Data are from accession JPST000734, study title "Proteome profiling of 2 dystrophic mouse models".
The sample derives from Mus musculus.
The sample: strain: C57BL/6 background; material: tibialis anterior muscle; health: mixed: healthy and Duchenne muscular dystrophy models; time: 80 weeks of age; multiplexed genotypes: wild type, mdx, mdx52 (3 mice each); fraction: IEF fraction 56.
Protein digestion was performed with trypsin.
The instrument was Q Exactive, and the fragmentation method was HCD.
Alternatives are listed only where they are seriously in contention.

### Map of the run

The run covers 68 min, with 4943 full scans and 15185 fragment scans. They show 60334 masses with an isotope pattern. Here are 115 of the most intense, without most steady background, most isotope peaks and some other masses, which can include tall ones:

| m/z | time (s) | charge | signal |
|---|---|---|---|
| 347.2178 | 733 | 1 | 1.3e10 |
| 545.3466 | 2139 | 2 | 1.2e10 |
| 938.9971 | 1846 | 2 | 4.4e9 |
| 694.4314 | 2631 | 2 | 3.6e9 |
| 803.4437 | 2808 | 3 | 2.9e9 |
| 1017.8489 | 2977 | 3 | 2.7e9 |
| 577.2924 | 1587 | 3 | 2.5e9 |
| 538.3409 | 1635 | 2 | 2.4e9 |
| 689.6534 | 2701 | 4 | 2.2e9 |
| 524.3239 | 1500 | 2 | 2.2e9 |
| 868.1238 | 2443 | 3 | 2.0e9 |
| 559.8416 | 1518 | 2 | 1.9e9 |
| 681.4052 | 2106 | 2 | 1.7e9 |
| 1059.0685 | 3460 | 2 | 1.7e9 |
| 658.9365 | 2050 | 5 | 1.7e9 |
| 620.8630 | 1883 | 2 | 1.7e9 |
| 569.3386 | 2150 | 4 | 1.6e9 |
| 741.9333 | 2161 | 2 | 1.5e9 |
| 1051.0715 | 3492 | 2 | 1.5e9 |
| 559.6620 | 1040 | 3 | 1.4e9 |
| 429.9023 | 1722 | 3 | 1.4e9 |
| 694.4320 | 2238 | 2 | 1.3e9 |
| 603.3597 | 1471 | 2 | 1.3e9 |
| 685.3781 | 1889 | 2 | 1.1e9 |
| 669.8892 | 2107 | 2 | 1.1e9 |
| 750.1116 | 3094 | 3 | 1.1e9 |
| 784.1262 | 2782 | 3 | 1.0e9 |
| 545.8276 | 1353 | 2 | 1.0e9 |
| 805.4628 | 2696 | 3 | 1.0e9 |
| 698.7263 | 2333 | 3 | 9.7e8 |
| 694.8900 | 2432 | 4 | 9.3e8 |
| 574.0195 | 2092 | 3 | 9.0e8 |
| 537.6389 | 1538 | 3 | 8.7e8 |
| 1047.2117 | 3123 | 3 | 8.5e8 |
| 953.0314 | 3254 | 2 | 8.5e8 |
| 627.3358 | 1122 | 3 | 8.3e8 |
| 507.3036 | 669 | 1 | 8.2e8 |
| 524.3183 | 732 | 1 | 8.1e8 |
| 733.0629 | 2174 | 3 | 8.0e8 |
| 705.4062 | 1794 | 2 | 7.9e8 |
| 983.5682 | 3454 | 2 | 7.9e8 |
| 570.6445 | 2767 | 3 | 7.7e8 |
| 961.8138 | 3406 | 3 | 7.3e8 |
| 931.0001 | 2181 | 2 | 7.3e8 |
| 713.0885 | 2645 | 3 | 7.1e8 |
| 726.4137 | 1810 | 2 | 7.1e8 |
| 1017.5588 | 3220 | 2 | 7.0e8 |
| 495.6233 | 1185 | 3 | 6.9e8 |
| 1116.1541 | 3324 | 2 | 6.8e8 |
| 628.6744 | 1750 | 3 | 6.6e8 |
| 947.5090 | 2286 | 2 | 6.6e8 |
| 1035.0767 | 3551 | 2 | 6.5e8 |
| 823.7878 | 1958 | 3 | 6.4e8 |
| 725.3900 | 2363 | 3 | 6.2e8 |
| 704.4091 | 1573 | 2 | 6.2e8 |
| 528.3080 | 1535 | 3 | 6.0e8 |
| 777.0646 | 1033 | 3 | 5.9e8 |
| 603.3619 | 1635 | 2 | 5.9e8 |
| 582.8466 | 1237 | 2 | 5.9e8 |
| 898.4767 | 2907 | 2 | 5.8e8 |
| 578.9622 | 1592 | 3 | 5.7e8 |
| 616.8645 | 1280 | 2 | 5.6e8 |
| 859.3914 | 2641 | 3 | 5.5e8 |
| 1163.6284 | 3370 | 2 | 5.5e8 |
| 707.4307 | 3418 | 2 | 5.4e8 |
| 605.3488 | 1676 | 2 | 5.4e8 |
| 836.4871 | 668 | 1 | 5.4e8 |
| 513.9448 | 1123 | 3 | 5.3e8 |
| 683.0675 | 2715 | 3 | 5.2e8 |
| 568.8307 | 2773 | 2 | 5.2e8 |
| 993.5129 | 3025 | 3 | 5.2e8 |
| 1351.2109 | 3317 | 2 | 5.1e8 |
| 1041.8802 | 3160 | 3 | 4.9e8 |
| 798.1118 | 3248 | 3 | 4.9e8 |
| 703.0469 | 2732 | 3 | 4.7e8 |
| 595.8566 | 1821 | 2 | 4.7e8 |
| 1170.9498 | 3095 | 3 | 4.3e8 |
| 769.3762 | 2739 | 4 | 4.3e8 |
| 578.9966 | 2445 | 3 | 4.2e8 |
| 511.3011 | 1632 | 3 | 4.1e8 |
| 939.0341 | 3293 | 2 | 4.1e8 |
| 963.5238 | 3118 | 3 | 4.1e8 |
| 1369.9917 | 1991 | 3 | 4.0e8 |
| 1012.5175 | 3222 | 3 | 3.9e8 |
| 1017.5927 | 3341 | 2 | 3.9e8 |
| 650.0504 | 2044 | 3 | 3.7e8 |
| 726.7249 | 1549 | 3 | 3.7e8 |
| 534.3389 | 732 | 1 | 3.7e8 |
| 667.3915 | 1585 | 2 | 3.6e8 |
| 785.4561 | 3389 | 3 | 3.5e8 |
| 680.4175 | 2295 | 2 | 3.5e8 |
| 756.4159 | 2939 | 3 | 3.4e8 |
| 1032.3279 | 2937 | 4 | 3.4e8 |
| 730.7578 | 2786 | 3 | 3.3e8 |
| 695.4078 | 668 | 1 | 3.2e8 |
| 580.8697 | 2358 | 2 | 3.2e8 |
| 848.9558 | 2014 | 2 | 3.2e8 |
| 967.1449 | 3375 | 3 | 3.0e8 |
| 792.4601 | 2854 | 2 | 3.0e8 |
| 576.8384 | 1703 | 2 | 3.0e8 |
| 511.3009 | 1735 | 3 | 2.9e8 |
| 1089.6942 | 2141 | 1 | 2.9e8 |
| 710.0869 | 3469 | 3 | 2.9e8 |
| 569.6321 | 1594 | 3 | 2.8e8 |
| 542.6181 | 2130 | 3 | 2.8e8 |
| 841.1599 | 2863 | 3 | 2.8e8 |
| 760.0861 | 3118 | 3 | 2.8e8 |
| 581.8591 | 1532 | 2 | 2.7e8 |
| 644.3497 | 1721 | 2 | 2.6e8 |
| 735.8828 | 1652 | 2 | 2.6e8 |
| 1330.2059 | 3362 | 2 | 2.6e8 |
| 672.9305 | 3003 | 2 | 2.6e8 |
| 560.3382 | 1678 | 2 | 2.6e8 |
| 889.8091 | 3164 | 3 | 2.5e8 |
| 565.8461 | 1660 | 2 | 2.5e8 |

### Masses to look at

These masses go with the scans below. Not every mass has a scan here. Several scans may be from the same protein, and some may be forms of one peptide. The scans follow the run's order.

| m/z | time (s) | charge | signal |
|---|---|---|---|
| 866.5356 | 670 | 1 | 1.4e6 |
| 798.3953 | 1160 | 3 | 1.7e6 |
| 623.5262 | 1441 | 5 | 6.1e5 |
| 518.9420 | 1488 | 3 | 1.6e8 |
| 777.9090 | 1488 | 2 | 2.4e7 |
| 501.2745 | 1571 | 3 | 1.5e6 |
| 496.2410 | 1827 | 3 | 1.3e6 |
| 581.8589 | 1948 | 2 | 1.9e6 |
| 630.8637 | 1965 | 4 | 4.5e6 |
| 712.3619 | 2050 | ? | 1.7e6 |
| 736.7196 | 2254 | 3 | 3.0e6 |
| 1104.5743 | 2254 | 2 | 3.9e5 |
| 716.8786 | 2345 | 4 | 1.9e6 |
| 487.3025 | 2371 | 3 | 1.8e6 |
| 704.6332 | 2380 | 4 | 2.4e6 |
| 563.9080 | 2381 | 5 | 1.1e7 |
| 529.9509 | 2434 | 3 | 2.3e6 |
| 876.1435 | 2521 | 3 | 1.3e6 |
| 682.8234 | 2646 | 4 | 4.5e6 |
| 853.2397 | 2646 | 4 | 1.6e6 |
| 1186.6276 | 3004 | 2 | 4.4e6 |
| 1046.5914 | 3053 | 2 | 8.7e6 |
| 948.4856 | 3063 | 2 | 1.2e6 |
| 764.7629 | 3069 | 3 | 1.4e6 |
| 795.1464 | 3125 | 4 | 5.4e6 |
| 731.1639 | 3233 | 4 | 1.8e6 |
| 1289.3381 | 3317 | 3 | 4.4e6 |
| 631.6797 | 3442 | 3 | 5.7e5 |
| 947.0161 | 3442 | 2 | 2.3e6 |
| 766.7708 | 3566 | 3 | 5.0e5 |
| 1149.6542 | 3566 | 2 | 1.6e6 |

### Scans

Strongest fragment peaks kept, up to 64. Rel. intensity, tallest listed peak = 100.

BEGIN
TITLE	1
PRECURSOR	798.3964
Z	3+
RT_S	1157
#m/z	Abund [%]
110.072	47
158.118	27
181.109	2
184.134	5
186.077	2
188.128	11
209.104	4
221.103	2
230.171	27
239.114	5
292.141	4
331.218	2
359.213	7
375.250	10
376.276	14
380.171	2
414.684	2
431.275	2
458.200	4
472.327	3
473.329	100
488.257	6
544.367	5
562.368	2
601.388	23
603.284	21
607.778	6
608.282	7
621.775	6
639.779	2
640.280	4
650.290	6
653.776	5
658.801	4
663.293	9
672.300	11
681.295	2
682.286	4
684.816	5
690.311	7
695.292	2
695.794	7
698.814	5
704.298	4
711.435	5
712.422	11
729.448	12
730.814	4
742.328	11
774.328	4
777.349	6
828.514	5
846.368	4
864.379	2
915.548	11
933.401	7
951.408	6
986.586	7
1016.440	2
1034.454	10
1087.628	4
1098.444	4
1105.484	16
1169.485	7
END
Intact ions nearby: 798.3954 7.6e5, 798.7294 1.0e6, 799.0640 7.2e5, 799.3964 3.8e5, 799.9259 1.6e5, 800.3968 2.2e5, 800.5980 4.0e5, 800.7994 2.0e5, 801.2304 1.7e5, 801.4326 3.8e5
Ion assignments: 376.28 y1, 473.33 y2, 544.37 y3, 601.39 y4, 729.45 y5, 828.51 y6, 915.55 y7, 986.59 y8, 1087.63 y9, 359.21 b1, 488.26 b2, 603.28 b3, 690.31 b4, 777.35 b5, 864.38 b6, 951.41 b7, 1098.44 b8, 1169.49 b9, 653.78 b10(2+), 704.30 b11(2+), 712.42 y5-NH3, 672.30 b4-H2O, 846.37 b6-H2O, 933.40 b7-H2O, 1034.45 b8-CH4SO, 1105.48 b9-CH4SO, 695.29 b11-H2O(2+), 730.81 b12-H2O(2+), 774.33 b13-H2O(2+), 331.22 a1, 181.11 int(AH-CO), 209.10 int(AH), 221.10 int(HT-H2O), 239.11 int(HT), 110.07 imm. H, 230.17 cleaved tag
Best hit: [TMT6plex]-EEDSSSSM[Oxidation]AHTASVQGAPK[TMT6plex] (prob. 99%)
From: WASH complex subunit 1 (Washc1, Q8VDD8)

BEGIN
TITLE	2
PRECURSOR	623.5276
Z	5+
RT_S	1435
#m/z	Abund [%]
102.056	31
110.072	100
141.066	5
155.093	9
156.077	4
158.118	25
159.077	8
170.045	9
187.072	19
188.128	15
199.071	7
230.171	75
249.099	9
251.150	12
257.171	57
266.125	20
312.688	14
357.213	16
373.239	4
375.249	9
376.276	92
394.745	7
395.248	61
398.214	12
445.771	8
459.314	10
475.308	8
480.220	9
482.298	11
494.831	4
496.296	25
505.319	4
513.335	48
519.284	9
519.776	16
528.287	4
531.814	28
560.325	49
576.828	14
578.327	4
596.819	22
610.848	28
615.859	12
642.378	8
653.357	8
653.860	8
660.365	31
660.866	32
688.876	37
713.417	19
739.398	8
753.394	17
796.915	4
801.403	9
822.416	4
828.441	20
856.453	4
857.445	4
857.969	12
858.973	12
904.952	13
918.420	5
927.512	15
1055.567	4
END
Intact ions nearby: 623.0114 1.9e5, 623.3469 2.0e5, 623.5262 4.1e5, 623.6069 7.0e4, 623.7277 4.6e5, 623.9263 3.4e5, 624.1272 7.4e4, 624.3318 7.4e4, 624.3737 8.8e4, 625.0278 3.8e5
Ion assignments: 376.28 y1, 513.34 y2, 257.17 y2(2+), 642.38 y3, 713.42 y4, 357.21 y4(2+), 828.44 y5, 927.51 y6, 1055.57 y7, 528.29 y7(2+), 596.82 y8(2+), 398.21 y8(3+), 653.36 y9(2+), 395.25 b3(2+), 445.77 b4(2+), 496.30 b5(2+), 531.81 b6(2+), 560.33 b7(2+), 660.37 b9(2+), 688.88 b10(2+), 753.39 b11(2+), 796.92 b12(2+), 904.95 b14(2+), 312.69 y3-H2O(2+), 519.28 y7-H2O(2+), 519.78 y7-NH3(2+), 159.08 int(GE-CO), 187.07 int(GE), 251.15 int(LH), 266.13 int(HQ), 480.22 int(HQVD), 102.06 imm. E, 110.07 imm. H, 230.17 cleaved tag, 653.86 y9(2+) iso1, 660.87 b9(2+) iso1
Best hit: [TMT6plex]-K[TMT6plex]SDTTAGEAGESSELHQVDAEHK[TMT6plex] (prob. 99%)
From: EH domain-binding protein 1-like protein 1 (Ehbp1l1, Q99MS7)

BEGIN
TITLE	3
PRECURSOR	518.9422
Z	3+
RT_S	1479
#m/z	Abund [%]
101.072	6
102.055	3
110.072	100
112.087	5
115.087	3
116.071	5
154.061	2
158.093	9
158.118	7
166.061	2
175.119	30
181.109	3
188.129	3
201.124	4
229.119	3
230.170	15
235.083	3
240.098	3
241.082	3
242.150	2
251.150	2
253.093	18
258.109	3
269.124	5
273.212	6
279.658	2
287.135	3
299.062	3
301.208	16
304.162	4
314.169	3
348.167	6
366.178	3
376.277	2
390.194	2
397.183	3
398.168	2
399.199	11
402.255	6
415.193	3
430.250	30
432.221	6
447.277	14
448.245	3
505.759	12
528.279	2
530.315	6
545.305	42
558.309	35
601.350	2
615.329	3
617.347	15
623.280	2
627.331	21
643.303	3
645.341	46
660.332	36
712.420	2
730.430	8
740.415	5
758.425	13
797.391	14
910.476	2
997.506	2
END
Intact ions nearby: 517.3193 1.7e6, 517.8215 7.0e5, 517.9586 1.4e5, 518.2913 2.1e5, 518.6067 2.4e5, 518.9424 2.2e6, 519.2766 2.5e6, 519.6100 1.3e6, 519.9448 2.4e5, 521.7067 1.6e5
Ion assignments: 175.12 y1, 304.16 y2, 432.22 y3, 545.31 y4, 660.33 y5, 797.39 y6, 399.20 y6(2+), 910.48 y7, 997.51 y8, 301.21 b1, 430.25 b2, 558.31 b3, 645.34 b4, 758.43 b5, 448.25 b6(2+), 505.76 b7(2+), 158.09 y1-NH3, 287.14 y2-NH3, 415.19 y3-NH3, 528.28 y4-NH3, 643.30 y5-NH3, 390.19 y6-H2O(2+), 627.33 b4-H2O, 740.42 b5-H2O, 273.21 a1, 402.26 a2, 530.32 a3, 617.35 a4, 730.43 a5, 201.12 int(SL), 229.12 int(DL), 240.10 int(EQ-H2O), 242.15 int(LQ), 251.15 int(LH), 253.09 int(HD), 258.11 int(EQ), 366.18 int(LHD), 101.07 imm. Q, 102.06 imm. E, 110.07 imm. H, 112.09 imm. R-NH3, 230.17 cleaved tag
Best hit: [TMT6plex]-AEQSLHDLQER (prob. 99%)
From: Stromal interaction molecule 1 (Stim1, A0A1B0GRA5)

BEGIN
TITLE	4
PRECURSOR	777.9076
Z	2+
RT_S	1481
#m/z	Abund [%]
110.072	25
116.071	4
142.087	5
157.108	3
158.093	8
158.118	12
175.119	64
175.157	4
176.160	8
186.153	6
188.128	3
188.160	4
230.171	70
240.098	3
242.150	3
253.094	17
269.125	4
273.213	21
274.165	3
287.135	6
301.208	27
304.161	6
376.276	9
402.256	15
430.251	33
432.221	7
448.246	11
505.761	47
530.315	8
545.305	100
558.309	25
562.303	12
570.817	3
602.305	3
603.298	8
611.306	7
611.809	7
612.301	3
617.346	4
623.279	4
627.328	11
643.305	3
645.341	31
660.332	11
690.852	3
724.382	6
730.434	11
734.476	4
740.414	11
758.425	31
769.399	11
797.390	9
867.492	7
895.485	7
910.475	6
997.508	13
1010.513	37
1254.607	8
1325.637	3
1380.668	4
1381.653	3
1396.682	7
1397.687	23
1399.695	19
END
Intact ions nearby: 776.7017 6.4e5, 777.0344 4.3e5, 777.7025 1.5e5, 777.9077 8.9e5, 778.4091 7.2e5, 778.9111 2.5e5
Same neutral mass as scan 3, at another charge and at about the same time. Shared peaks include that scan's y1, y2, y3, y4, y5, y6, y7 and y8.
Ion assignments: 175.12 y1, 304.16 y2, 432.22 y3, 545.31 y4, 660.33 y5, 797.39 y6, 910.48 y7, 997.51 y8, 1254.61 y10, 301.21 b1, 430.25 b2, 558.31 b3, 645.34 b4, 758.43 b5, 895.49 b6, 448.25 b6(2+), 1010.51 b7, 505.76 b7(2+), 562.30 b8(2+), 690.85 b10(2+), 157.11 y1-H2O, 158.09 y1-NH3, 287.14 y2-NH3, 643.31 y5-NH3, 627.33 b4-H2O, 740.41 b5-H2O, 273.21 a1, 402.26 a2, 530.32 a3, 617.35 a4, 730.43 a5, 867.49 a6, 769.40 p-NH3(2+), 242.15 int(LQ), 253.09 int(HD), 110.07 imm. H, 230.17 cleaved tag
Best hit: [TMT6plex]-AEQSLHDLQER (prob. 99%)
From: Stromal interaction molecule 1 (Stim1, A0A1B0GRA5)

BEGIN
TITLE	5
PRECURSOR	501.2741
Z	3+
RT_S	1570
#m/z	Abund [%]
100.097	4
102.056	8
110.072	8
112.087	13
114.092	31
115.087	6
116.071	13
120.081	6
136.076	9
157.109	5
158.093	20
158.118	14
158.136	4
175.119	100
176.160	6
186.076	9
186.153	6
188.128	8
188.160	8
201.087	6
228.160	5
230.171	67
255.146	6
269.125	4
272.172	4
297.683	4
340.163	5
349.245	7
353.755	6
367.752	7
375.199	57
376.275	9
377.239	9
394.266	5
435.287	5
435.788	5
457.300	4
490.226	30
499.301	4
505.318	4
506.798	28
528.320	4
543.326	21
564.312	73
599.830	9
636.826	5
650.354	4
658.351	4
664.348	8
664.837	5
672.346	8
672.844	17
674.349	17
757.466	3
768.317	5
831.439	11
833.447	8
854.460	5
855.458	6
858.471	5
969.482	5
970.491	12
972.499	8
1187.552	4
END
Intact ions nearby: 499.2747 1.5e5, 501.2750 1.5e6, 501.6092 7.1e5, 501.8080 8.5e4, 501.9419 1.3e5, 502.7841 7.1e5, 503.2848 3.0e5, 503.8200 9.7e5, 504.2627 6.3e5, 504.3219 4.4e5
Ion assignments: 175.12 y1, 375.20 y3, 490.23 y4, 768.32 y6, 377.24 b1, 367.75 b2(2+), 506.80 b4(2+), 564.31 b5(2+), 599.83 b6(2+), 664.35 b7(2+), 157.11 y1-H2O, 158.09 y1-NH3, 349.25 a1, 201.09 int(AE), 102.06 imm. E, 112.09 imm. R-NH3, 120.08 imm. F, 136.08 imm. Y, 230.17 cleaved tag
Best hit: [TMT6plex]-FK[TMT6plex]YDDAER (prob. 99%)
From: Elongation factor 1-delta (Eef1d, P57776)

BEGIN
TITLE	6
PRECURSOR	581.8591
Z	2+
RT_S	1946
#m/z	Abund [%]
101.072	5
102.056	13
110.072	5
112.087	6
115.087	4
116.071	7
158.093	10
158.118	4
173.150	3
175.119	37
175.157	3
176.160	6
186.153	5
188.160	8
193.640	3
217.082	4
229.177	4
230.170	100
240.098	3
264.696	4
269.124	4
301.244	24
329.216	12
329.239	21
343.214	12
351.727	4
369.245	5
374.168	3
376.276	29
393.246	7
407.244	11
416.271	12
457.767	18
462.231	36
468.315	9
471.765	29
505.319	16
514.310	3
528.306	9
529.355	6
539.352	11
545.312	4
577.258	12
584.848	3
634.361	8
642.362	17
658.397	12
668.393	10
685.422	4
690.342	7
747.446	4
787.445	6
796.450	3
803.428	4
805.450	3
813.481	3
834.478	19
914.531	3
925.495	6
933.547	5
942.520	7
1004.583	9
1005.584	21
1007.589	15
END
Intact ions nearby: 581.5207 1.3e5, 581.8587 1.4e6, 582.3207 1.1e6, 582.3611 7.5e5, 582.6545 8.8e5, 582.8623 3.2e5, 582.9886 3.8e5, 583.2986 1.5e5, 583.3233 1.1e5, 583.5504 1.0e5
Ion assignments: 175.12 y1, 634.36 y4, 747.45 y5, 834.48 y6, 329.24 b1, 416.27 b2, 529.36 b3, 158.09 y1-NH3, 301.24 a1, 112.09 imm. R-NH3, 230.17 cleaved tag
Best hit: [TMT6plex]-VSLRRM[Oxidation]R (prob. 30%)
From: Stromal interaction molecule 1 (Stim1, A0A1B0GRA5), if the peptide is right
Probably co-isolated: [TMT6plex]-RVAEQELLDASER (3+, m/z 582.32): 462.23 y4, 577.26 y5, 685.42 b4, 690.34 y6, 803.43 y7, 813.48 b5, 942.52 b6

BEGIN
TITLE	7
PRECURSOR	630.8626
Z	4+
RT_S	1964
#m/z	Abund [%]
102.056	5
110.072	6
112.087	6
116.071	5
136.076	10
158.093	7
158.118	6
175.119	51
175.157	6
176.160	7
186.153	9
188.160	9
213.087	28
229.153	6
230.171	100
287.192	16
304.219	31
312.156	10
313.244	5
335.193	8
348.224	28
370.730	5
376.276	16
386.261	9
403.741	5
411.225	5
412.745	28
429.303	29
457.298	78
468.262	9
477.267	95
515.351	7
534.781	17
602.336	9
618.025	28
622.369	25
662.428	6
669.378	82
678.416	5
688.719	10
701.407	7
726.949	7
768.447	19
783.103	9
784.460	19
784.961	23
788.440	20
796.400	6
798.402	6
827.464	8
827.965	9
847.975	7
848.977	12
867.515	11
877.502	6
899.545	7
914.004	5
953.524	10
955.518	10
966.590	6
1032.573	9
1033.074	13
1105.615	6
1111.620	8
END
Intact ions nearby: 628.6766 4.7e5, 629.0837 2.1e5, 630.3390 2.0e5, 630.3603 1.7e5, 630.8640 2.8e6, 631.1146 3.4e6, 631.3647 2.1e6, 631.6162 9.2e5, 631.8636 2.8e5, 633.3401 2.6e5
Ion assignments: 175.12 y1, 348.22 y3(2+), 412.75 y4(2+), 953.52 y5, 477.27 y5(2+), 534.78 y6(2+), 827.46 y9(2+), 618.03 y11(3+), 1032.57 y13(2+), 688.72 y13(3+), 287.19 b1, 457.30 b2, 229.15 b2(2+), 669.38 b4, 335.19 b4(2+), 768.45 b5, 867.52 b6, 966.59 b7, 662.43 b8(2+), 726.95 b9(2+), 784.46 b10(2+), 848.98 b11(2+), 158.09 y1-NH3, 515.35 y2-NH3, 678.42 y3-NH3, 403.74 y4-H2O(2+), 468.26 y5-H2O(2+), 429.30 a2, 213.09 int(PD), 312.16 int(PDV), 411.23 int(PDVV), 602.34 int(K[TMT6plex]ED), 701.41 int(VK[TMT6plex]ED), 102.06 imm. E, 112.09 imm. R-NH3, 136.08 imm. Y, 230.17 cleaved tag, 784.96 b10(2+) iso1, 827.97 y9(2+) iso1, 1033.07 y13(2+) iso1
Best hit: [TMT6plex]-GK[Acetyl]PDVVVK[TMT6plex]EDEEYK[TMT6plex]R (prob. 90%)
From: Acetyl-CoA acetyltransferase, mitochondrial (Acat1, Q8QZT1)

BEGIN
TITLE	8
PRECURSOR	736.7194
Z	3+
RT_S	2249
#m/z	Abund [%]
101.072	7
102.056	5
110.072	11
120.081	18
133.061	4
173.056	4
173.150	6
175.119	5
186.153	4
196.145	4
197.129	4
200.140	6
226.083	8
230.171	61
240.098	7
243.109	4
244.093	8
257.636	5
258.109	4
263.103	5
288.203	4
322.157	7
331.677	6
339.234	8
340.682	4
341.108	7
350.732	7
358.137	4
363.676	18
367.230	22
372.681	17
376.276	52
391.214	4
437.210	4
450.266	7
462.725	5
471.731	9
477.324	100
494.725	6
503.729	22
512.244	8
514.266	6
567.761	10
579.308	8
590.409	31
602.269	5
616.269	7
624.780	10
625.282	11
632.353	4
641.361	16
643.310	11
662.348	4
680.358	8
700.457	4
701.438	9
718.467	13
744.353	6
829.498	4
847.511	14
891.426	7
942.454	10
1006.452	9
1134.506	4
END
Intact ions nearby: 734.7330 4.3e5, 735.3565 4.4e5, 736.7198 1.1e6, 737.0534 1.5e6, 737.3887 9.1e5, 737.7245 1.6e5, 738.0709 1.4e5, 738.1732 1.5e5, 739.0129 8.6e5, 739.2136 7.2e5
Ion assignments: 376.28 y1, 477.32 y2, 590.41 y3, 718.47 y4, 847.51 y5, 367.23 b1, 514.27 b2, 257.64 b2(2+), 643.31 b3, 322.16 b3(2+), 744.35 b4, 372.68 b4(2+), 891.43 b5, 1006.45 b6, 503.73 b6(2+), 1134.51 b7, 567.76 b7(2+), 624.78 b8(2+), 700.46 y4-H2O, 701.44 y4-NH3, 350.73 y4-H2O(2+), 829.50 y5-H2O, 450.27 b2-CH4SO, 579.31 b3-CH4SO, 680.36 b4-CH4SO, 363.68 b4-H2O(2+), 437.21 b5-H2O(2+), 942.45 b6-CH4SO, 494.73 b6-H2O(2+), 616.27 b8-NH3(2+), 339.23 a1, 240.10 int(EQ-H2O), 243.11 int(QN), 244.09 int(DQ), 258.11 int(EQ), 263.10 int(FD), 358.14 int(DQN), 101.07 imm. Q, 102.06 imm. E, 110.07 imm. H, 120.08 imm. F, 230.17 cleaved tag, 625.28 b8(2+) iso1
Best hit: [TMT6plex]-HM[Oxidation]ETFDQNIEQITK[TMT6plex] (prob. 99%)
From: Dystrophin (Dmd, P11531)

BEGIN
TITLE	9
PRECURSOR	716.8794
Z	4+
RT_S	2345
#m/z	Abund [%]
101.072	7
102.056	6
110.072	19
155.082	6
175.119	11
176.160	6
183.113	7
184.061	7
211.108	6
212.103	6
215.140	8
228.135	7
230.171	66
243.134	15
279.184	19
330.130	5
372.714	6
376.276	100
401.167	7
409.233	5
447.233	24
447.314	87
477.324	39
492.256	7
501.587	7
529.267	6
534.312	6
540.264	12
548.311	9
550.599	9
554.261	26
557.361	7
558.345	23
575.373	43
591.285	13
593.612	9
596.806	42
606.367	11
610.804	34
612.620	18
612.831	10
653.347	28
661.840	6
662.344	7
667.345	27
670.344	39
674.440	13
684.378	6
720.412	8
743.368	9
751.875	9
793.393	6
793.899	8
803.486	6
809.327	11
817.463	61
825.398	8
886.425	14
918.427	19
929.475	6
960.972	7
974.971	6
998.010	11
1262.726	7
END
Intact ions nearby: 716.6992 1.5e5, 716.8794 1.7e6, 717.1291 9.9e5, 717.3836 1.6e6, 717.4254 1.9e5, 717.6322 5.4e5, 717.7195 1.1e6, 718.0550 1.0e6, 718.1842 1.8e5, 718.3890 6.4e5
Ion assignments: 376.28 y1, 447.31 y2, 575.37 y3, 674.44 y4, 803.49 y5, 372.71 b5(2+), 548.31 b8(2+), 612.83 b9(2+), 670.34 b10(2+), 447.23 b10(3+), 751.88 b11(2+), 501.59 b11(3+), 825.40 b12(2+), 550.60 b12(3+), 593.61 b13(3+), 918.43 b14(2+), 612.62 b14(3+), 974.97 b15(2+), 557.36 y3-H2O, 558.35 y3-NH3, 743.37 b11-NH3(2+), 215.14 int(LT), 228.14 int(VQ), 243.13 int(EL), 101.07 imm. Q, 102.06 imm. E, 110.07 imm. H, 230.17 cleaved tag
Best hit: [TMT6plex]-RGATELTHEDYM[Oxidation]EGILEVQAK[TMT6plex] (prob. 99%)
From: 26S proteasome regulatory subunit 6A (Psmc3, O88685)

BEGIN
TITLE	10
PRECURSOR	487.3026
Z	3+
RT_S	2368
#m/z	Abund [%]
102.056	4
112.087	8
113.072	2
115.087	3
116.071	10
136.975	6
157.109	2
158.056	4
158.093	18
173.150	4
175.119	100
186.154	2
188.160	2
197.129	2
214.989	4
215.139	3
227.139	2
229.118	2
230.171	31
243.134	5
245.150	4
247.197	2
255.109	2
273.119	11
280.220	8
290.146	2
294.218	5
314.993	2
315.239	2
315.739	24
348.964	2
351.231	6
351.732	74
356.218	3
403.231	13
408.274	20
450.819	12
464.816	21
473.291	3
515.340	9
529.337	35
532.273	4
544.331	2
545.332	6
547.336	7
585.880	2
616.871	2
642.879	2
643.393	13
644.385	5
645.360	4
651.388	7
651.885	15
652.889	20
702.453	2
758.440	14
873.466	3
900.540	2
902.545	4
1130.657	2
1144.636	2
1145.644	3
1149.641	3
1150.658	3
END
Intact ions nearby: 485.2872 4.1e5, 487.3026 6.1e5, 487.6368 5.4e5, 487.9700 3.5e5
Ion assignments: 175.12 y1, 290.15 y2, 403.23 y3, 532.27 y4, 645.36 y5, 758.44 y6, 873.47 y7, 294.22 b1(2+), 702.45 b2, 351.73 b2(2+), 408.27 b3(2+), 464.82 b4(2+), 529.34 b5(2+), 585.88 b6(2+), 643.39 b7(2+), 157.11 y1-H2O, 158.09 y1-NH3, 273.12 y2-NH3, 215.14 int(LE-CO), 229.12 int(DL), 243.13 int(LE), 356.22 int(LLE), 102.06 imm. E, 112.09 imm. R-NH3, 230.17 cleaved tag
Best hit: [TMT6plex]-K[TMT6plex]DLLEIDR (prob. 99%)
From: Transmembrane anterior posterior transformation protein 1 (Tapt1, Q4VBD2)

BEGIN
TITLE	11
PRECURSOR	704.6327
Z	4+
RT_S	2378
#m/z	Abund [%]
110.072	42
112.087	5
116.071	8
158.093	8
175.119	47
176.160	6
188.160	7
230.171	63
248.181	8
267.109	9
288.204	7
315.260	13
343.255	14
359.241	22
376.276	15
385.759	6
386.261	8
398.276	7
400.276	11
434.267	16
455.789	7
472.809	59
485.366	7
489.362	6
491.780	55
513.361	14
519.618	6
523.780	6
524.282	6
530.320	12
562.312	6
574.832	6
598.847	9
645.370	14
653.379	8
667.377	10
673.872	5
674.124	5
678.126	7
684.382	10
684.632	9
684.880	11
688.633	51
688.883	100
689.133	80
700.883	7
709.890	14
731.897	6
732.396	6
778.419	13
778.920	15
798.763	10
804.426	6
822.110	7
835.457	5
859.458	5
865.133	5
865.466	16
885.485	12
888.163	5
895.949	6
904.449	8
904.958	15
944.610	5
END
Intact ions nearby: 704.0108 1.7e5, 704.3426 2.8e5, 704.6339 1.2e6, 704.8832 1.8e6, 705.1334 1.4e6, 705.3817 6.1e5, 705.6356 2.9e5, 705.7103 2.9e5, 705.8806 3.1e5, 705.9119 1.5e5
Ion assignments: 175.12 y1, 288.20 y2, 359.24 y3, 944.61 y6, 472.81 y6(2+), 530.32 y7(2+), 645.37 y9(2+), 709.89 y10(2+), 778.42 y11(2+), 885.49 y13(2+), 343.26 b1, 400.28 b2, 513.36 b3, 523.78 b7(2+), 158.09 y1-NH3, 700.88 y10-H2O(2+), 315.26 a1, 485.37 a3, 688.63 p-CH4SO(4+), 110.07 imm. H, 112.09 imm. R-NH3, 230.17 cleaved tag, 524.28 b7(2+) iso1, 688.88 p-CH4SO(4+) iso1, 689.13 p-CH4SO(4+) iso2, 778.92 y11(2+) iso1
Best hit: [TMT6plex]-LGLM[Oxidation]RDDTLHETEDVK[TMT6plex]EAIR (prob. 99%)
From: Cytochrome b-c1 complex subunit 7 (Uqcrb, Q9D855)

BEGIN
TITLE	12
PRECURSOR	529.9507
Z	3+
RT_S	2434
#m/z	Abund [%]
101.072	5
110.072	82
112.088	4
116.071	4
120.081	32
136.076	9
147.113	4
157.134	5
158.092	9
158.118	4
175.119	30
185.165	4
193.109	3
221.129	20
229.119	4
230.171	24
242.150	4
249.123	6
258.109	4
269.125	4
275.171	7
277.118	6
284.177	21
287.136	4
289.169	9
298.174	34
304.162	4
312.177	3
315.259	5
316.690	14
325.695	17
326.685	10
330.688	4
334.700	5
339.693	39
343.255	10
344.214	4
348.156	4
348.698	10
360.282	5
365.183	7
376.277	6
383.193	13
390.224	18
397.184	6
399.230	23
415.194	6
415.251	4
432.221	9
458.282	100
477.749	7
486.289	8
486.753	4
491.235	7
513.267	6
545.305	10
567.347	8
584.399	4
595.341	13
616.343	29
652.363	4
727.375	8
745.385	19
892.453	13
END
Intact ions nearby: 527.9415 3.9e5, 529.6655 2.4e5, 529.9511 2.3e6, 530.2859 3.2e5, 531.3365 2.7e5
Ion assignments: 175.12 y1, 304.16 y2, 432.22 y3, 545.31 y4, 616.34 y5, 745.39 y6, 892.45 y7, 343.26 b1, 458.28 b2, 595.34 b3, 298.17 b3(2+), 348.70 b4(2+), 486.75 b6(2+), 158.09 y1-NH3, 287.14 y2-NH3, 415.19 y3-NH3, 727.38 y6-H2O, 289.17 b3-H2O(2+), 339.69 b4-H2O(2+), 477.75 b6-H2O(2+), 513.27 b7-H2O(2+), 315.26 a1, 567.35 a3, 221.13 int(TF-CO), 242.15 int(LQ), 249.12 int(TF), 258.11 int(QE), 277.12 int(FE), 348.16 int(FEA), 101.07 imm. Q, 110.07 imm. H, 112.09 imm. R-NH3, 120.08 imm. F, 230.17 cleaved tag
Best hit: [TMT6plex]-LDHTFEALQER (prob. 99%)
From: Son of sevenless homolog 2 (Sos2, Q02384)

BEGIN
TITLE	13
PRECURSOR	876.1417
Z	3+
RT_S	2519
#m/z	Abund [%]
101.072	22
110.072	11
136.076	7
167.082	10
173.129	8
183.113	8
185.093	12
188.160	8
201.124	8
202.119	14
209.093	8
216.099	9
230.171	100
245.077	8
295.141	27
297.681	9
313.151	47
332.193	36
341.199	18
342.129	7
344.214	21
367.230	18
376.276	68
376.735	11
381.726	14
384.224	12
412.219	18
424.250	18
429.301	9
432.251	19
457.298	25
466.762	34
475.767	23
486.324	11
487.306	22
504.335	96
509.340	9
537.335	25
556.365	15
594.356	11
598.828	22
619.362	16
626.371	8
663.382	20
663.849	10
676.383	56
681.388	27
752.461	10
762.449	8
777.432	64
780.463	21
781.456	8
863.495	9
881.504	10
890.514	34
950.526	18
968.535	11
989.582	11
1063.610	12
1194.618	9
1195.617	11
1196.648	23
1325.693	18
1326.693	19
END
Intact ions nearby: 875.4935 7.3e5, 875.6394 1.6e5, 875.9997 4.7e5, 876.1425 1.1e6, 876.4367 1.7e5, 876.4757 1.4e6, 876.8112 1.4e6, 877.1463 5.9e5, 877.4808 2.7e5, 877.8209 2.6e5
Ion assignments: 376.28 y1, 504.34 y2, 619.36 y3, 676.38 y4, 777.43 y5, 890.51 y6, 989.58 y7, 367.23 b1, 424.25 b2, 537.34 b3, 594.36 b4, 297.68 b4(2+), 681.39 b5, 341.20 b5(2+), 780.46 b6, 881.50 b7, 968.54 b8, 1196.65 b10, 598.83 b10(2+), 1325.69 b11, 486.32 y2-H2O, 487.31 y2-NH3, 663.38 b5-H2O, 332.19 b5-H2O(2+), 762.45 b6-H2O, 381.73 b6-H2O(2+), 863.50 b7-H2O, 432.25 b7-H2O(2+), 950.53 b8-H2O, 475.77 b8-H2O(2+), 1063.61 b9-H2O, 509.34 a3, 752.46 a6, 167.08 int(PS-H2O), 173.13 int(VT-CO), 183.11 int(VT-H2O), 185.09 int(PS), 201.12 int(VT), 216.10 int(SQ), 245.08 int(DE), 295.14 int(PSQ-H2O), 313.15 int(PSQ), 342.13 int(DEP), 412.22 int(PSQV), 101.07 imm. Q, 110.07 imm. H, 230.17 cleaved tag, 1326.69 b11 iso1
Best hit: [TMT6plex]-HGIGSVTSIDEPSQVITGN[Deamidated]QK[TMT6plex] (prob. 99%)
From: Protein phosphatase 1 regulatory subunit 3A (Ppp1r3a, Q99MR9)

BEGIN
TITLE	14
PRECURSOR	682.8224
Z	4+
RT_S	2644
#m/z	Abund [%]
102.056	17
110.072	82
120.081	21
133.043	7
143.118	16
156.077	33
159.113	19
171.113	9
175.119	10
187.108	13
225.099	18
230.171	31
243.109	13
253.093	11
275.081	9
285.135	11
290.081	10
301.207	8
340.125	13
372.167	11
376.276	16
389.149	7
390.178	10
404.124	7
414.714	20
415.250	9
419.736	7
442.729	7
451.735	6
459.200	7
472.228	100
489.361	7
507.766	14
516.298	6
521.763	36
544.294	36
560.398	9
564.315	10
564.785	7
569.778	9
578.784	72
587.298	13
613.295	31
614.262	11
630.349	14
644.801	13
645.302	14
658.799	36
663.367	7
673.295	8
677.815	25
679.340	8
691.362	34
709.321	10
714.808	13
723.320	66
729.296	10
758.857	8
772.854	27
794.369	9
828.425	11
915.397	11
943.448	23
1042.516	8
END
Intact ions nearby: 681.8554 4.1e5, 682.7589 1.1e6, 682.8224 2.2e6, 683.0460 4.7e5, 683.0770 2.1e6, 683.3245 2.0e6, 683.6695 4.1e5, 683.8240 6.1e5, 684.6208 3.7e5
Ion assignments: 156.08 y1, 243.11 y2, 390.18 y3, 729.30 y6, 915.40 y8, 301.21 b1, 415.25 b2, 544.29 b3, 691.36 b4, 828.43 b5, 414.71 b5(2+), 943.45 b6, 472.23 b6(2+), 1042.52 b7, 521.76 b7(2+), 578.78 b8(2+), 658.80 b9(2+), 723.32 b10(2+), 772.85 b11(2+), 225.10 y2-H2O, 372.17 y3-H2O, 569.78 b8-H2O(2+), 714.81 b10-NH3(2+), 516.30 a3, 663.37 a4, 143.12 int(VA-CO), 159.11 int(VS-CO), 171.11 int(VA), 187.11 int(VS), 253.09 int(HD), 275.08 int(NC[Carbamidomethyl]), 285.14 int(FH), 290.08 int(C[Carbamidomethyl]E), 340.13 int(DSH), 389.15 int(C[Carbamidomethyl]EV), 404.12 int(NC[Carbamidomethyl]E), 459.20 int(SHFS), 102.06 imm. E, 110.07 imm. H, 120.08 imm. F, 133.04 imm. C(cam), 230.17 cleaved tag
Best hit: [TMT6plex]-ANEFHDVNC[Carbamidomethyl]EVVAVSVDSHFSH (prob. 99%)
From: Thioredoxin-dependent peroxide reductase, mitochondrial (Prdx3, P20108)

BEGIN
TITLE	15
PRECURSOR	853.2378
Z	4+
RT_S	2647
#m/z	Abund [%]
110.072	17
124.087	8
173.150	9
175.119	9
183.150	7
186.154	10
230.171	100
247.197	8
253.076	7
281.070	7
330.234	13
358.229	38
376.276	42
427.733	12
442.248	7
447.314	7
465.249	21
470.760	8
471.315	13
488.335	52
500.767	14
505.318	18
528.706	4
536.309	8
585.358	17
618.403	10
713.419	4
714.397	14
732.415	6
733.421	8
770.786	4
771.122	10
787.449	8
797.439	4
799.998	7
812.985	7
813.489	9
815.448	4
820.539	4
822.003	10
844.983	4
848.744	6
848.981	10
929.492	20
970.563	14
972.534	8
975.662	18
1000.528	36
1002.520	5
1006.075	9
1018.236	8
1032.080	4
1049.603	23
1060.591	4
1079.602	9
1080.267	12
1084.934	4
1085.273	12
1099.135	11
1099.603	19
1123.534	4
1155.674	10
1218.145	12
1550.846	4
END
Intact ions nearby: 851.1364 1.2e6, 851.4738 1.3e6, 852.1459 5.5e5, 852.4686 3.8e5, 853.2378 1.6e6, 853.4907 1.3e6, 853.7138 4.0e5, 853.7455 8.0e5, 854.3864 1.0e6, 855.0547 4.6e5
Ion assignments: 376.28 y1, 505.32 y2, 618.40 y3, 975.66 y4, 488.34 y4(2+), 787.45 y9(2+), 970.56 y12(2+), 1006.08 y13(2+), 1049.60 y14(2+), 1099.14 y15(2+), 1155.67 y16(2+), 770.79 y16(3+), 358.23 b1, 471.32 b2, 585.36 b3, 714.40 b4, 815.45 b5, 929.49 b7, 1000.53 b8, 1099.60 b9, 797.44 b5-H2O, 330.23 a1, 972.53 a8, 230.17 cleaved tag, 771.12 y16(3+) iso1
Best hit: [TMT6plex]-QLNETGGAVLVSAPIRPEEQDK[TMT6plex]LEK[TMT6plex] selected as M+1 (prob. 99%)
From: Dystrophin (Dmd, P11531)

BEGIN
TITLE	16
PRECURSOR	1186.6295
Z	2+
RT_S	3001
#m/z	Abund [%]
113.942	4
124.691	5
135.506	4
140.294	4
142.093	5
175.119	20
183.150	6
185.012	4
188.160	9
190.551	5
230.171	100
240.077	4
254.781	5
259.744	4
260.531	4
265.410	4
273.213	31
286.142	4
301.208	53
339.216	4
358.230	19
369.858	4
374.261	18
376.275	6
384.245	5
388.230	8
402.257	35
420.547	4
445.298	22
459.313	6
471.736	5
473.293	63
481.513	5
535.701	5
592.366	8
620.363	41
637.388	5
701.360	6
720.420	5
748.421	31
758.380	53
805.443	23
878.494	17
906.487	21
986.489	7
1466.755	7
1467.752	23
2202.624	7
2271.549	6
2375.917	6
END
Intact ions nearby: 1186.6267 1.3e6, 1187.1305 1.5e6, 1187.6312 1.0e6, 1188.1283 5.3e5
Ion assignments: 175.12 y1, 388.23 y3, 701.36 y6, 758.38 y7, 986.49 y9, 1466.76 y14, 301.21 b1, 402.26 b2, 473.29 b3, 620.36 b4, 748.42 b5, 805.44 b6, 906.49 b7, 384.25 b2-H2O, 273.21 a1, 374.26 a2, 445.30 a3, 592.37 a4, 878.49 a7, 286.14 int(VEG), 230.17 cleaved tag
Best hit: [TMT6plex]-ATAFQGTPLAQAVEGPSENVR (prob. 99%)
From: Cytochrome b-c1 complex subunit 1, mitochondrial (Uqcrc1, Q9CZ13)

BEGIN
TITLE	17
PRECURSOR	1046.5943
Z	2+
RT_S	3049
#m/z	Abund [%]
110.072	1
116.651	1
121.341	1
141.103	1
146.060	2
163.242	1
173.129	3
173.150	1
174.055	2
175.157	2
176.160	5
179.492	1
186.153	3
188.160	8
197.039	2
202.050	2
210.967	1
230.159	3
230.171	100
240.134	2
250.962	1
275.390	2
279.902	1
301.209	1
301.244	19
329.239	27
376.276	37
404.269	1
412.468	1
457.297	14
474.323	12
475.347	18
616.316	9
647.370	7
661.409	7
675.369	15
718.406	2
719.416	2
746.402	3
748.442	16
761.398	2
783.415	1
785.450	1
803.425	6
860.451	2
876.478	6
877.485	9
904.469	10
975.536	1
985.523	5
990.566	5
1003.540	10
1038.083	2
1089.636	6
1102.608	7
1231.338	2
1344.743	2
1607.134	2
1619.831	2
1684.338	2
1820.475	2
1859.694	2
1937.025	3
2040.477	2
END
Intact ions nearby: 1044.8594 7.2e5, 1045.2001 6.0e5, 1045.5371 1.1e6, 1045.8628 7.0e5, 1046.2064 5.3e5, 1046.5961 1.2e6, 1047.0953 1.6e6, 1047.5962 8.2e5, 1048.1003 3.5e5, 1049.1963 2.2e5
Ion assignments: 376.28 y1, 475.35 y2, 661.41 y4, 748.44 y5, 877.49 y6, 990.57 y7, 1089.64 y8, 329.24 b1, 457.30 b2, 675.37 b3, 746.40 b4, 803.43 b5, 904.47 b6, 1003.54 b7, 1102.61 b8, 1344.74 b10, 860.45 y6-NH3, 985.52 b7-H2O, 301.24 a1, 647.37 a3, 718.41 a4, 876.48 a6, 1038.08 p-NH3(2+), 230.17 cleaved tag
Best hit: [TMT6plex]-VQW[Dioxidation]AGTVVLESGEVK[TMT6plex] (prob. 90%)
From: EH domain-binding protein 1-like protein 1 (Ehbp1l1, Q99MS7)

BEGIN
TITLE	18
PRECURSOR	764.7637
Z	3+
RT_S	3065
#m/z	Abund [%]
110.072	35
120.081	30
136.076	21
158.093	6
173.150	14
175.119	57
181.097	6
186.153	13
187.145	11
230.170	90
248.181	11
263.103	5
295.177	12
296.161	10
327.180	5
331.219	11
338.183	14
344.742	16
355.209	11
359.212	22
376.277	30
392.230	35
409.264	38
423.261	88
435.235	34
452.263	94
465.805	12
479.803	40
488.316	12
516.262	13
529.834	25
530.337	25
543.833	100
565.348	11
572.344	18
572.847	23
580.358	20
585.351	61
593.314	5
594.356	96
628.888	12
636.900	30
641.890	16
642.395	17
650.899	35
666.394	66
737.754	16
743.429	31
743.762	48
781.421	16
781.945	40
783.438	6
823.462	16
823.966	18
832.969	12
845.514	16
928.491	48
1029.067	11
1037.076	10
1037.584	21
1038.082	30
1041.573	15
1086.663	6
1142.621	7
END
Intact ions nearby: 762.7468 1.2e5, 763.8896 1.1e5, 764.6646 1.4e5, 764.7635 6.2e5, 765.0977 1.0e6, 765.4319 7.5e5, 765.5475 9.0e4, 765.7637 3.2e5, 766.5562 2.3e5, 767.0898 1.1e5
Ion assignments: 175.12 y1, 516.26 y4, 359.21 b1, 845.51 b3, 423.26 b3(2+), 479.80 b4(2+), 1086.66 b5, 543.83 b5(2+), 594.36 b6(2+), 650.90 b7(2+), 781.95 b9(2+), 158.09 y1-NH3, 355.21 y3-CH4SO, 452.26 y4-CH4SO, 565.35 y5-CH4SO, 666.39 y6-CH4SO, 781.42 y7-CH4SO, 928.49 y8-CH4SO, 1041.57 y9-CH4SO, 1142.62 y10-CH4SO, 585.35 b6-H2O(2+), 641.89 b7-H2O(2+), 823.46 b10-H2O(2+), 331.22 a1, 743.43 p-CH4SO(3+), 120.08 imm. F, 230.17 cleaved tag, 642.40 b7-H2O(2+) iso1, 743.76 p-CH4SO(3+) iso1, 823.97 b10-H2O(2+) iso1
Best hit: [TMT6plex]-EK[TMT6plex]ELQTIFDTLPPM[Oxidation]R (prob. 99%)
From: Dystrophin (Dmd, P11531)

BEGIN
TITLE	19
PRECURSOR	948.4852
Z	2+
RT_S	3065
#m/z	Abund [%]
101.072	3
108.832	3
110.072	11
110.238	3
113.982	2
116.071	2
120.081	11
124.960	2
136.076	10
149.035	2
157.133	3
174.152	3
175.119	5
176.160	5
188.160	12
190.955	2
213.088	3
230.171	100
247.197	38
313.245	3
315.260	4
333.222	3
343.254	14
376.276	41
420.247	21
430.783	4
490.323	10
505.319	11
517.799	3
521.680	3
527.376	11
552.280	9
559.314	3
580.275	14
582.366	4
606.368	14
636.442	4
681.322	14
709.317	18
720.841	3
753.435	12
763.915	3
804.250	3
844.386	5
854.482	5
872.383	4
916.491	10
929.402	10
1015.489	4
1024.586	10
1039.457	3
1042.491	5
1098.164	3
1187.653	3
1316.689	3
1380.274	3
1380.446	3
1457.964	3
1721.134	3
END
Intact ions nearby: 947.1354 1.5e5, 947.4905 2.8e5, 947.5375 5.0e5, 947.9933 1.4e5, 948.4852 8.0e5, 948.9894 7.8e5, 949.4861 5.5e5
Ion assignments: 376.28 y1, 505.32 y2, 606.37 y3, 753.44 y4, 854.48 y5, 1024.59 y7, 1187.65 y8, 1316.69 y9, 420.25 b1, 580.28 b2, 709.32 b3, 872.38 b4, 929.40 b5, 1042.49 b6, 552.28 a2, 681.32 a3, 844.39 a4, 120.08 imm. F, 136.08 imm. Y, 230.17 cleaved tag
Best hit: [TMT6plex]-W[Trp->Kynurenin]C[Carbamidomethyl]EYGLTFTEK[TMT6plex] (prob. 90%)
From: Non-selective voltage-gated ion channel VDAC2 (Vdac2, Q60930)

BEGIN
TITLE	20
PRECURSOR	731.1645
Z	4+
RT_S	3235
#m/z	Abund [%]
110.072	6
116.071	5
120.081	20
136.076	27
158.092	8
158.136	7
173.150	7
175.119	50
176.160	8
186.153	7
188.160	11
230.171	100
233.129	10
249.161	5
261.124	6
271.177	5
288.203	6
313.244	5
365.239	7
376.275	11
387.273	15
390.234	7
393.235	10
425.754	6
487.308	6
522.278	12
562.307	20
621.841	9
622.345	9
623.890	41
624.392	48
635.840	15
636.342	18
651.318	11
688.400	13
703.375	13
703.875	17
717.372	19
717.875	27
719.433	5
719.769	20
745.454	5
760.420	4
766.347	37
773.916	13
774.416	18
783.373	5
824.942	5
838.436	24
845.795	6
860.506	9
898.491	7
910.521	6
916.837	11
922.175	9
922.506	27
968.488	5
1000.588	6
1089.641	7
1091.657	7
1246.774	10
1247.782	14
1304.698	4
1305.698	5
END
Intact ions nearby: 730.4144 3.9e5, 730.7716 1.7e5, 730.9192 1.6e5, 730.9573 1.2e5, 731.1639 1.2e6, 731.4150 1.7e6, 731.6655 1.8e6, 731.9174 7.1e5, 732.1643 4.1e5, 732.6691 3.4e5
Ion assignments: 175.12 y1, 288.20 y2, 387.27 y3, 1246.77 y8, 623.89 y8(2+), 719.43 y13(3+), 393.24 b1, 522.28 b2, 651.32 b3, 766.35 b4, 562.31 b5(2+), 635.84 b6(2+), 717.37 b7(2+), 773.92 b8(2+), 838.44 b9(2+), 968.49 b11(2+), 845.80 b14(3+), 158.09 y1-NH3, 271.18 y2-NH3, 365.24 a1, 233.13 int(PY-CO), 261.12 int(PY), 487.31 int(K[TMT6plex]E), 860.51 int(PYLK[TMT6plex]E), 120.08 imm. F, 136.08 imm. Y, 230.17 cleaved tag, 624.39 y8(2+) iso1, 636.34 b6(2+) iso1, 717.88 b7(2+) iso1, 774.42 b8(2+) iso1, 1247.78 y8 iso1
Best hit: [TMT6plex]-YEEDK[TMT6plex]FYLEPYLK[TMT6plex]EVIR (prob. 99%)
From: Cytochrome b-c1 complex subunit 7 (Uqcrb, Q9D855)

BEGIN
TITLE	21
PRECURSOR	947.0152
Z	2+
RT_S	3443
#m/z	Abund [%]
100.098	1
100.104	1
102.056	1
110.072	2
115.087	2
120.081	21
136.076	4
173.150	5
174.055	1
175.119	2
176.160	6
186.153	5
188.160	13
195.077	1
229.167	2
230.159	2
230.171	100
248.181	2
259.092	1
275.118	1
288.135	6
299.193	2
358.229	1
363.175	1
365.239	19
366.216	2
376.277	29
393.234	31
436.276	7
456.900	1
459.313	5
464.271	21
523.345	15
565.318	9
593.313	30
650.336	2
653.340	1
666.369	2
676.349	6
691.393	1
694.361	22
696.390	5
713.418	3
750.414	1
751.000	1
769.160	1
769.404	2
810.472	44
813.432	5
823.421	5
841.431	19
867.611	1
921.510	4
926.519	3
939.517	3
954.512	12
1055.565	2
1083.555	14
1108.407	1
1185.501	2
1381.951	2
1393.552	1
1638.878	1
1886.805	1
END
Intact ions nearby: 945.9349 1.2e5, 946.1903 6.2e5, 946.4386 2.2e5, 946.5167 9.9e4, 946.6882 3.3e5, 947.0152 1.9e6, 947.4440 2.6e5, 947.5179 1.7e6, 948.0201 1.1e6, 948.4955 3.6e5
Ion assignments: 376.28 y1, 523.35 y2, 713.42 y3, 810.47 y4, 939.52 y5, 393.23 b1, 464.27 b2, 593.31 b3, 694.36 b4, 841.43 b5, 954.51 b6, 1083.56 b7, 696.39 y3-NH3, 921.51 y5-H2O, 676.35 b4-H2O, 823.42 b5-H2O, 365.24 a1, 436.28 a2, 565.32 a3, 666.37 a4, 813.43 a5, 926.52 a6, 1055.57 a7, 288.14 int(PW[Trp->Kynurenin]), 102.06 imm. E, 120.08 imm. F, 136.08 imm. Y, 230.17 cleaved tag
Best hit: [TMT6plex]-YAETFLEPW[Trp->Kynurenin]FK[TMT6plex] (prob. 90%)
From: THUMP domain-containing protein 1 (Thumpd1, Q99J36)

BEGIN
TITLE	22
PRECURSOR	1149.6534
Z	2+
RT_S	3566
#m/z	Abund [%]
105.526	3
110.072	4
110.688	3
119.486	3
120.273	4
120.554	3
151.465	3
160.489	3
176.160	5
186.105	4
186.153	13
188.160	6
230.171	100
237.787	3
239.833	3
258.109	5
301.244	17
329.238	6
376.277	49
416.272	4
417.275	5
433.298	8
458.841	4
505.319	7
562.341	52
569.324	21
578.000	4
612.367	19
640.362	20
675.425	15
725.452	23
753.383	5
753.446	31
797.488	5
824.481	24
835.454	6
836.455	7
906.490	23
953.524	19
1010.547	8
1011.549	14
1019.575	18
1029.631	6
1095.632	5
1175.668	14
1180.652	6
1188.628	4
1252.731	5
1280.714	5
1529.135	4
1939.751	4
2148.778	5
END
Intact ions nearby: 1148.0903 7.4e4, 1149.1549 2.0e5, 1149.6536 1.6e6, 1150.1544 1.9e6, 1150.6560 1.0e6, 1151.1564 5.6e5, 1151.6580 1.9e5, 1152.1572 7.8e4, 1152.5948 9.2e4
Ion assignments: 376.28 y1, 505.32 y2, 562.34 y3, 675.43 y4, 835.45 y5, 906.49 y6, 1019.58 y7, 1175.67 y9, 329.24 b1, 416.27 b2, 569.32 b3, 640.36 b4, 753.45 b5, 824.48 b6, 953.52 b7, 1010.55 b8, 1180.65 b10, 301.24 a1, 612.37 a4, 725.45 a5, 258.11 int(AEG), 110.07 imm. H, 230.17 cleaved tag, 836.46 y5 iso1
Best hit: [TMT6plex]-VSH[Oxidation]ALAEGLGVIAC[Carbamidomethyl]IGEK[TMT6plex] (prob. 90%)
From: Triosephosphate isomerase (Tpi1, P17751)

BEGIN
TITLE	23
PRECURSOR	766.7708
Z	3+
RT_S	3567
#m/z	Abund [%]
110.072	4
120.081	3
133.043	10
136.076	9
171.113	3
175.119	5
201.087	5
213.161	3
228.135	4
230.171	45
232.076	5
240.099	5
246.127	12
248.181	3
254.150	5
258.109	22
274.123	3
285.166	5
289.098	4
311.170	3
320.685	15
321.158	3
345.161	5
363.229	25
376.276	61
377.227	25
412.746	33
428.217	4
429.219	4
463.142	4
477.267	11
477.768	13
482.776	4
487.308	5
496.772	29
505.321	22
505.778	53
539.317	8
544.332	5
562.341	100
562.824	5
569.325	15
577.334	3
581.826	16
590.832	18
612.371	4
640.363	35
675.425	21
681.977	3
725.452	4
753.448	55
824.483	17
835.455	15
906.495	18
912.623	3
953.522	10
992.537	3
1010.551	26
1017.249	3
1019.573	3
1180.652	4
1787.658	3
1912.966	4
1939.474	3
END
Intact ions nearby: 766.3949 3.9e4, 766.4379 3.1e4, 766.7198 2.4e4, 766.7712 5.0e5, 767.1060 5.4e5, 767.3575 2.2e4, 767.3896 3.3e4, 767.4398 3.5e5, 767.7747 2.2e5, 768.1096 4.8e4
Same neutral mass as scan 22, at another charge and at about the same time. Shared peaks include that scan's b10, y1, y2, y3, y4, y5, y6 and y7.
Ion assignments: 376.28 y1, 505.32 y2, 562.34 y3, 675.43 y4, 835.46 y5, 906.50 y6, 1019.57 y7, 577.33 y15(3+), 569.33 b3, 285.17 b3(2+), 640.36 b4, 320.69 b4(2+), 753.45 b5, 377.23 b5(2+), 824.48 b6, 412.75 b6(2+), 953.52 b7, 477.27 b7(2+), 1010.55 b8, 505.78 b8(2+), 1180.65 b10, 590.83 b10(2+), 487.31 y2-H2O, 544.33 y3-H2O, 992.54 b8-H2O, 496.77 b8-H2O(2+), 581.83 b10-H2O(2+), 612.37 a4, 725.45 a5, 171.11 int(GL), 201.09 int(AE), 213.16 int(VI), 228.14 int(GLG), 232.08 int(AC[Carbamidomethyl]), 240.10 int(AEG-H2O), 246.13 int(C[Carbamidomethyl]I-CO), 258.11 int(AEG), 274.12 int(C[Carbamidomethyl]I), 345.16 int(IAC[Carbamidomethyl]), 110.07 imm. H, 133.04 imm. C(cam), 230.17 cleaved tag, 477.77 b7(2+) iso1
Best hit: [TMT6plex]-VSH[Oxidation]ALAEGLGVIAC[Carbamidomethyl]IGEK[TMT6plex] (prob. 70%)
From: Triosephosphate isomerase (Tpi1, P17751), if the peptide is right

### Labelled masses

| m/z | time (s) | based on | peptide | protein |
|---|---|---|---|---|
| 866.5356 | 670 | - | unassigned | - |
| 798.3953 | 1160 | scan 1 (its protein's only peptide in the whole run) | [TMT6plex]-EEDSSSSM[Oxidation]AHTASVQGAPK[TMT6plex] | Washc1 (rests on one peptide) |
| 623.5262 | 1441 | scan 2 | [TMT6plex]-K[TMT6plex]SDTTAGEAGESSELHQVDAEHK[TMT6plex] | Ehbp1l1 |
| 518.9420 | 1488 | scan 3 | [TMT6plex]-AEQSLHDLQER | Stim1 |
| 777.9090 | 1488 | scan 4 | [TMT6plex]-AEQSLHDLQER | Stim1 |
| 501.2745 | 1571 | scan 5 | [TMT6plex]-FK[TMT6plex]YDDAER | Eef1d |
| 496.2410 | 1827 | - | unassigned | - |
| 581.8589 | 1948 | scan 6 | [TMT6plex]-VSLRRM[Oxidation]R (only a guess) | Stim1, if the peptide is right |
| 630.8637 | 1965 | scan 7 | [TMT6plex]-GK[Acetyl]PDVVVK[TMT6plex]EDEEYK[TMT6plex]R | Acat1 |
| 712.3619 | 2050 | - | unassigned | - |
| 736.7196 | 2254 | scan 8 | [TMT6plex]-HM[Oxidation]ETFDQNIEQITK[TMT6plex] | Dmd |
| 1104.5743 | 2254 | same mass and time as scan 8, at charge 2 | [TMT6plex]-HM[Oxidation]ETFDQNIEQITK[TMT6plex] | Dmd |
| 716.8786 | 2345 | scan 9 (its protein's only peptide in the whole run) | [TMT6plex]-RGATELTHEDYM[Oxidation]EGILEVQAK[TMT6plex] | Psmc3 (rests on one peptide) |
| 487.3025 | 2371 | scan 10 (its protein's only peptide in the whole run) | [TMT6plex]-K[TMT6plex]DLLEIDR | Tapt1 (rests on one peptide) |
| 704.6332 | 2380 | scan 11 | [TMT6plex]-LGLM[Oxidation]RDDTLHETEDVK[TMT6plex]EAIR | Uqcrb |
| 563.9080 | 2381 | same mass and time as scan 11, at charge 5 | [TMT6plex]-LGLM[Oxidation]RDDTLHETEDVK[TMT6plex]EAIR | Uqcrb |
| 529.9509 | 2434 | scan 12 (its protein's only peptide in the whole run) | [TMT6plex]-LDHTFEALQER | Sos2 (rests on one peptide) |
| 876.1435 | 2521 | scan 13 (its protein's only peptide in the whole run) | [TMT6plex]-HGIGSVTSIDEPSQVITGN[Deamidated]QK[TMT6plex] | Ppp1r3a (rests on one peptide) |
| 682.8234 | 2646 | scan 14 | [TMT6plex]-ANEFHDVNC[Carbamidomethyl]EVVAVSVDSHFSH | Prdx3 |
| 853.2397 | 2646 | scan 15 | [TMT6plex]-QLNETGGAVLVSAPIRPEEQDK[TMT6plex]LEK[TMT6plex] selected as M+1 | Dmd |
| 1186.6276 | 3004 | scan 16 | [TMT6plex]-ATAFQGTPLAQAVEGPSENVR | Uqcrc1 |
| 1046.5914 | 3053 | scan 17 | [TMT6plex]-VQW[Dioxidation]AGTVVLESGEVK[TMT6plex] | Ehbp1l1 |
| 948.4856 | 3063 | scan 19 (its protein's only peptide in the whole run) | [TMT6plex]-W[Trp->Kynurenin]C[Carbamidomethyl]EYGLTFTEK[TMT6plex] | Vdac2 (rests on one peptide) |
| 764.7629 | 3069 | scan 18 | [TMT6plex]-EK[TMT6plex]ELQTIFDTLPPM[Oxidation]R | Dmd |
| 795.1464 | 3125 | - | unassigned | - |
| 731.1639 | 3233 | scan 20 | [TMT6plex]-YEEDK[TMT6plex]FYLEPYLK[TMT6plex]EVIR | Uqcrb |
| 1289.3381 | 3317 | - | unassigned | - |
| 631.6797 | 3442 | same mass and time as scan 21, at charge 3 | [TMT6plex]-YAETFLEPW[Trp->Kynurenin]FK[TMT6plex] | Thumpd1 |
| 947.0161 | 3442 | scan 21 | [TMT6plex]-YAETFLEPW[Trp->Kynurenin]FK[TMT6plex] | Thumpd1 |
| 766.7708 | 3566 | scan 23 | [TMT6plex]-VSH[Oxidation]ALAEGLGVIAC[Carbamidomethyl]IGEK[TMT6plex] (uncertain) | Tpi1, if the peptide is right |
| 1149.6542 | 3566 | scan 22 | [TMT6plex]-VSH[Oxidation]ALAEGLGVIAC[Carbamidomethyl]IGEK[TMT6plex] | Tpi1 |

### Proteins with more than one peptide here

- Scans 2 and 17: 2 peptides of EH domain-binding protein 1-like protein 1 (Ehbp1l1, Q99MS7). These scans cover residues 401-423 and 1049-1063 of its 1716 residues.
- Scans 8, 15 and 18: 3 peptides of Dystrophin (Dmd, P11531). These scans cover residues 931-945, 1682-1695 and 2269-2293 of its 3678 residues.
- Scans 11 and 20: 2 peptides of Cytochrome b-c1 complex subunit 7 (Uqcrb, Q9D855). These scans cover residues 30-49 and 84-100 of its 111 residues.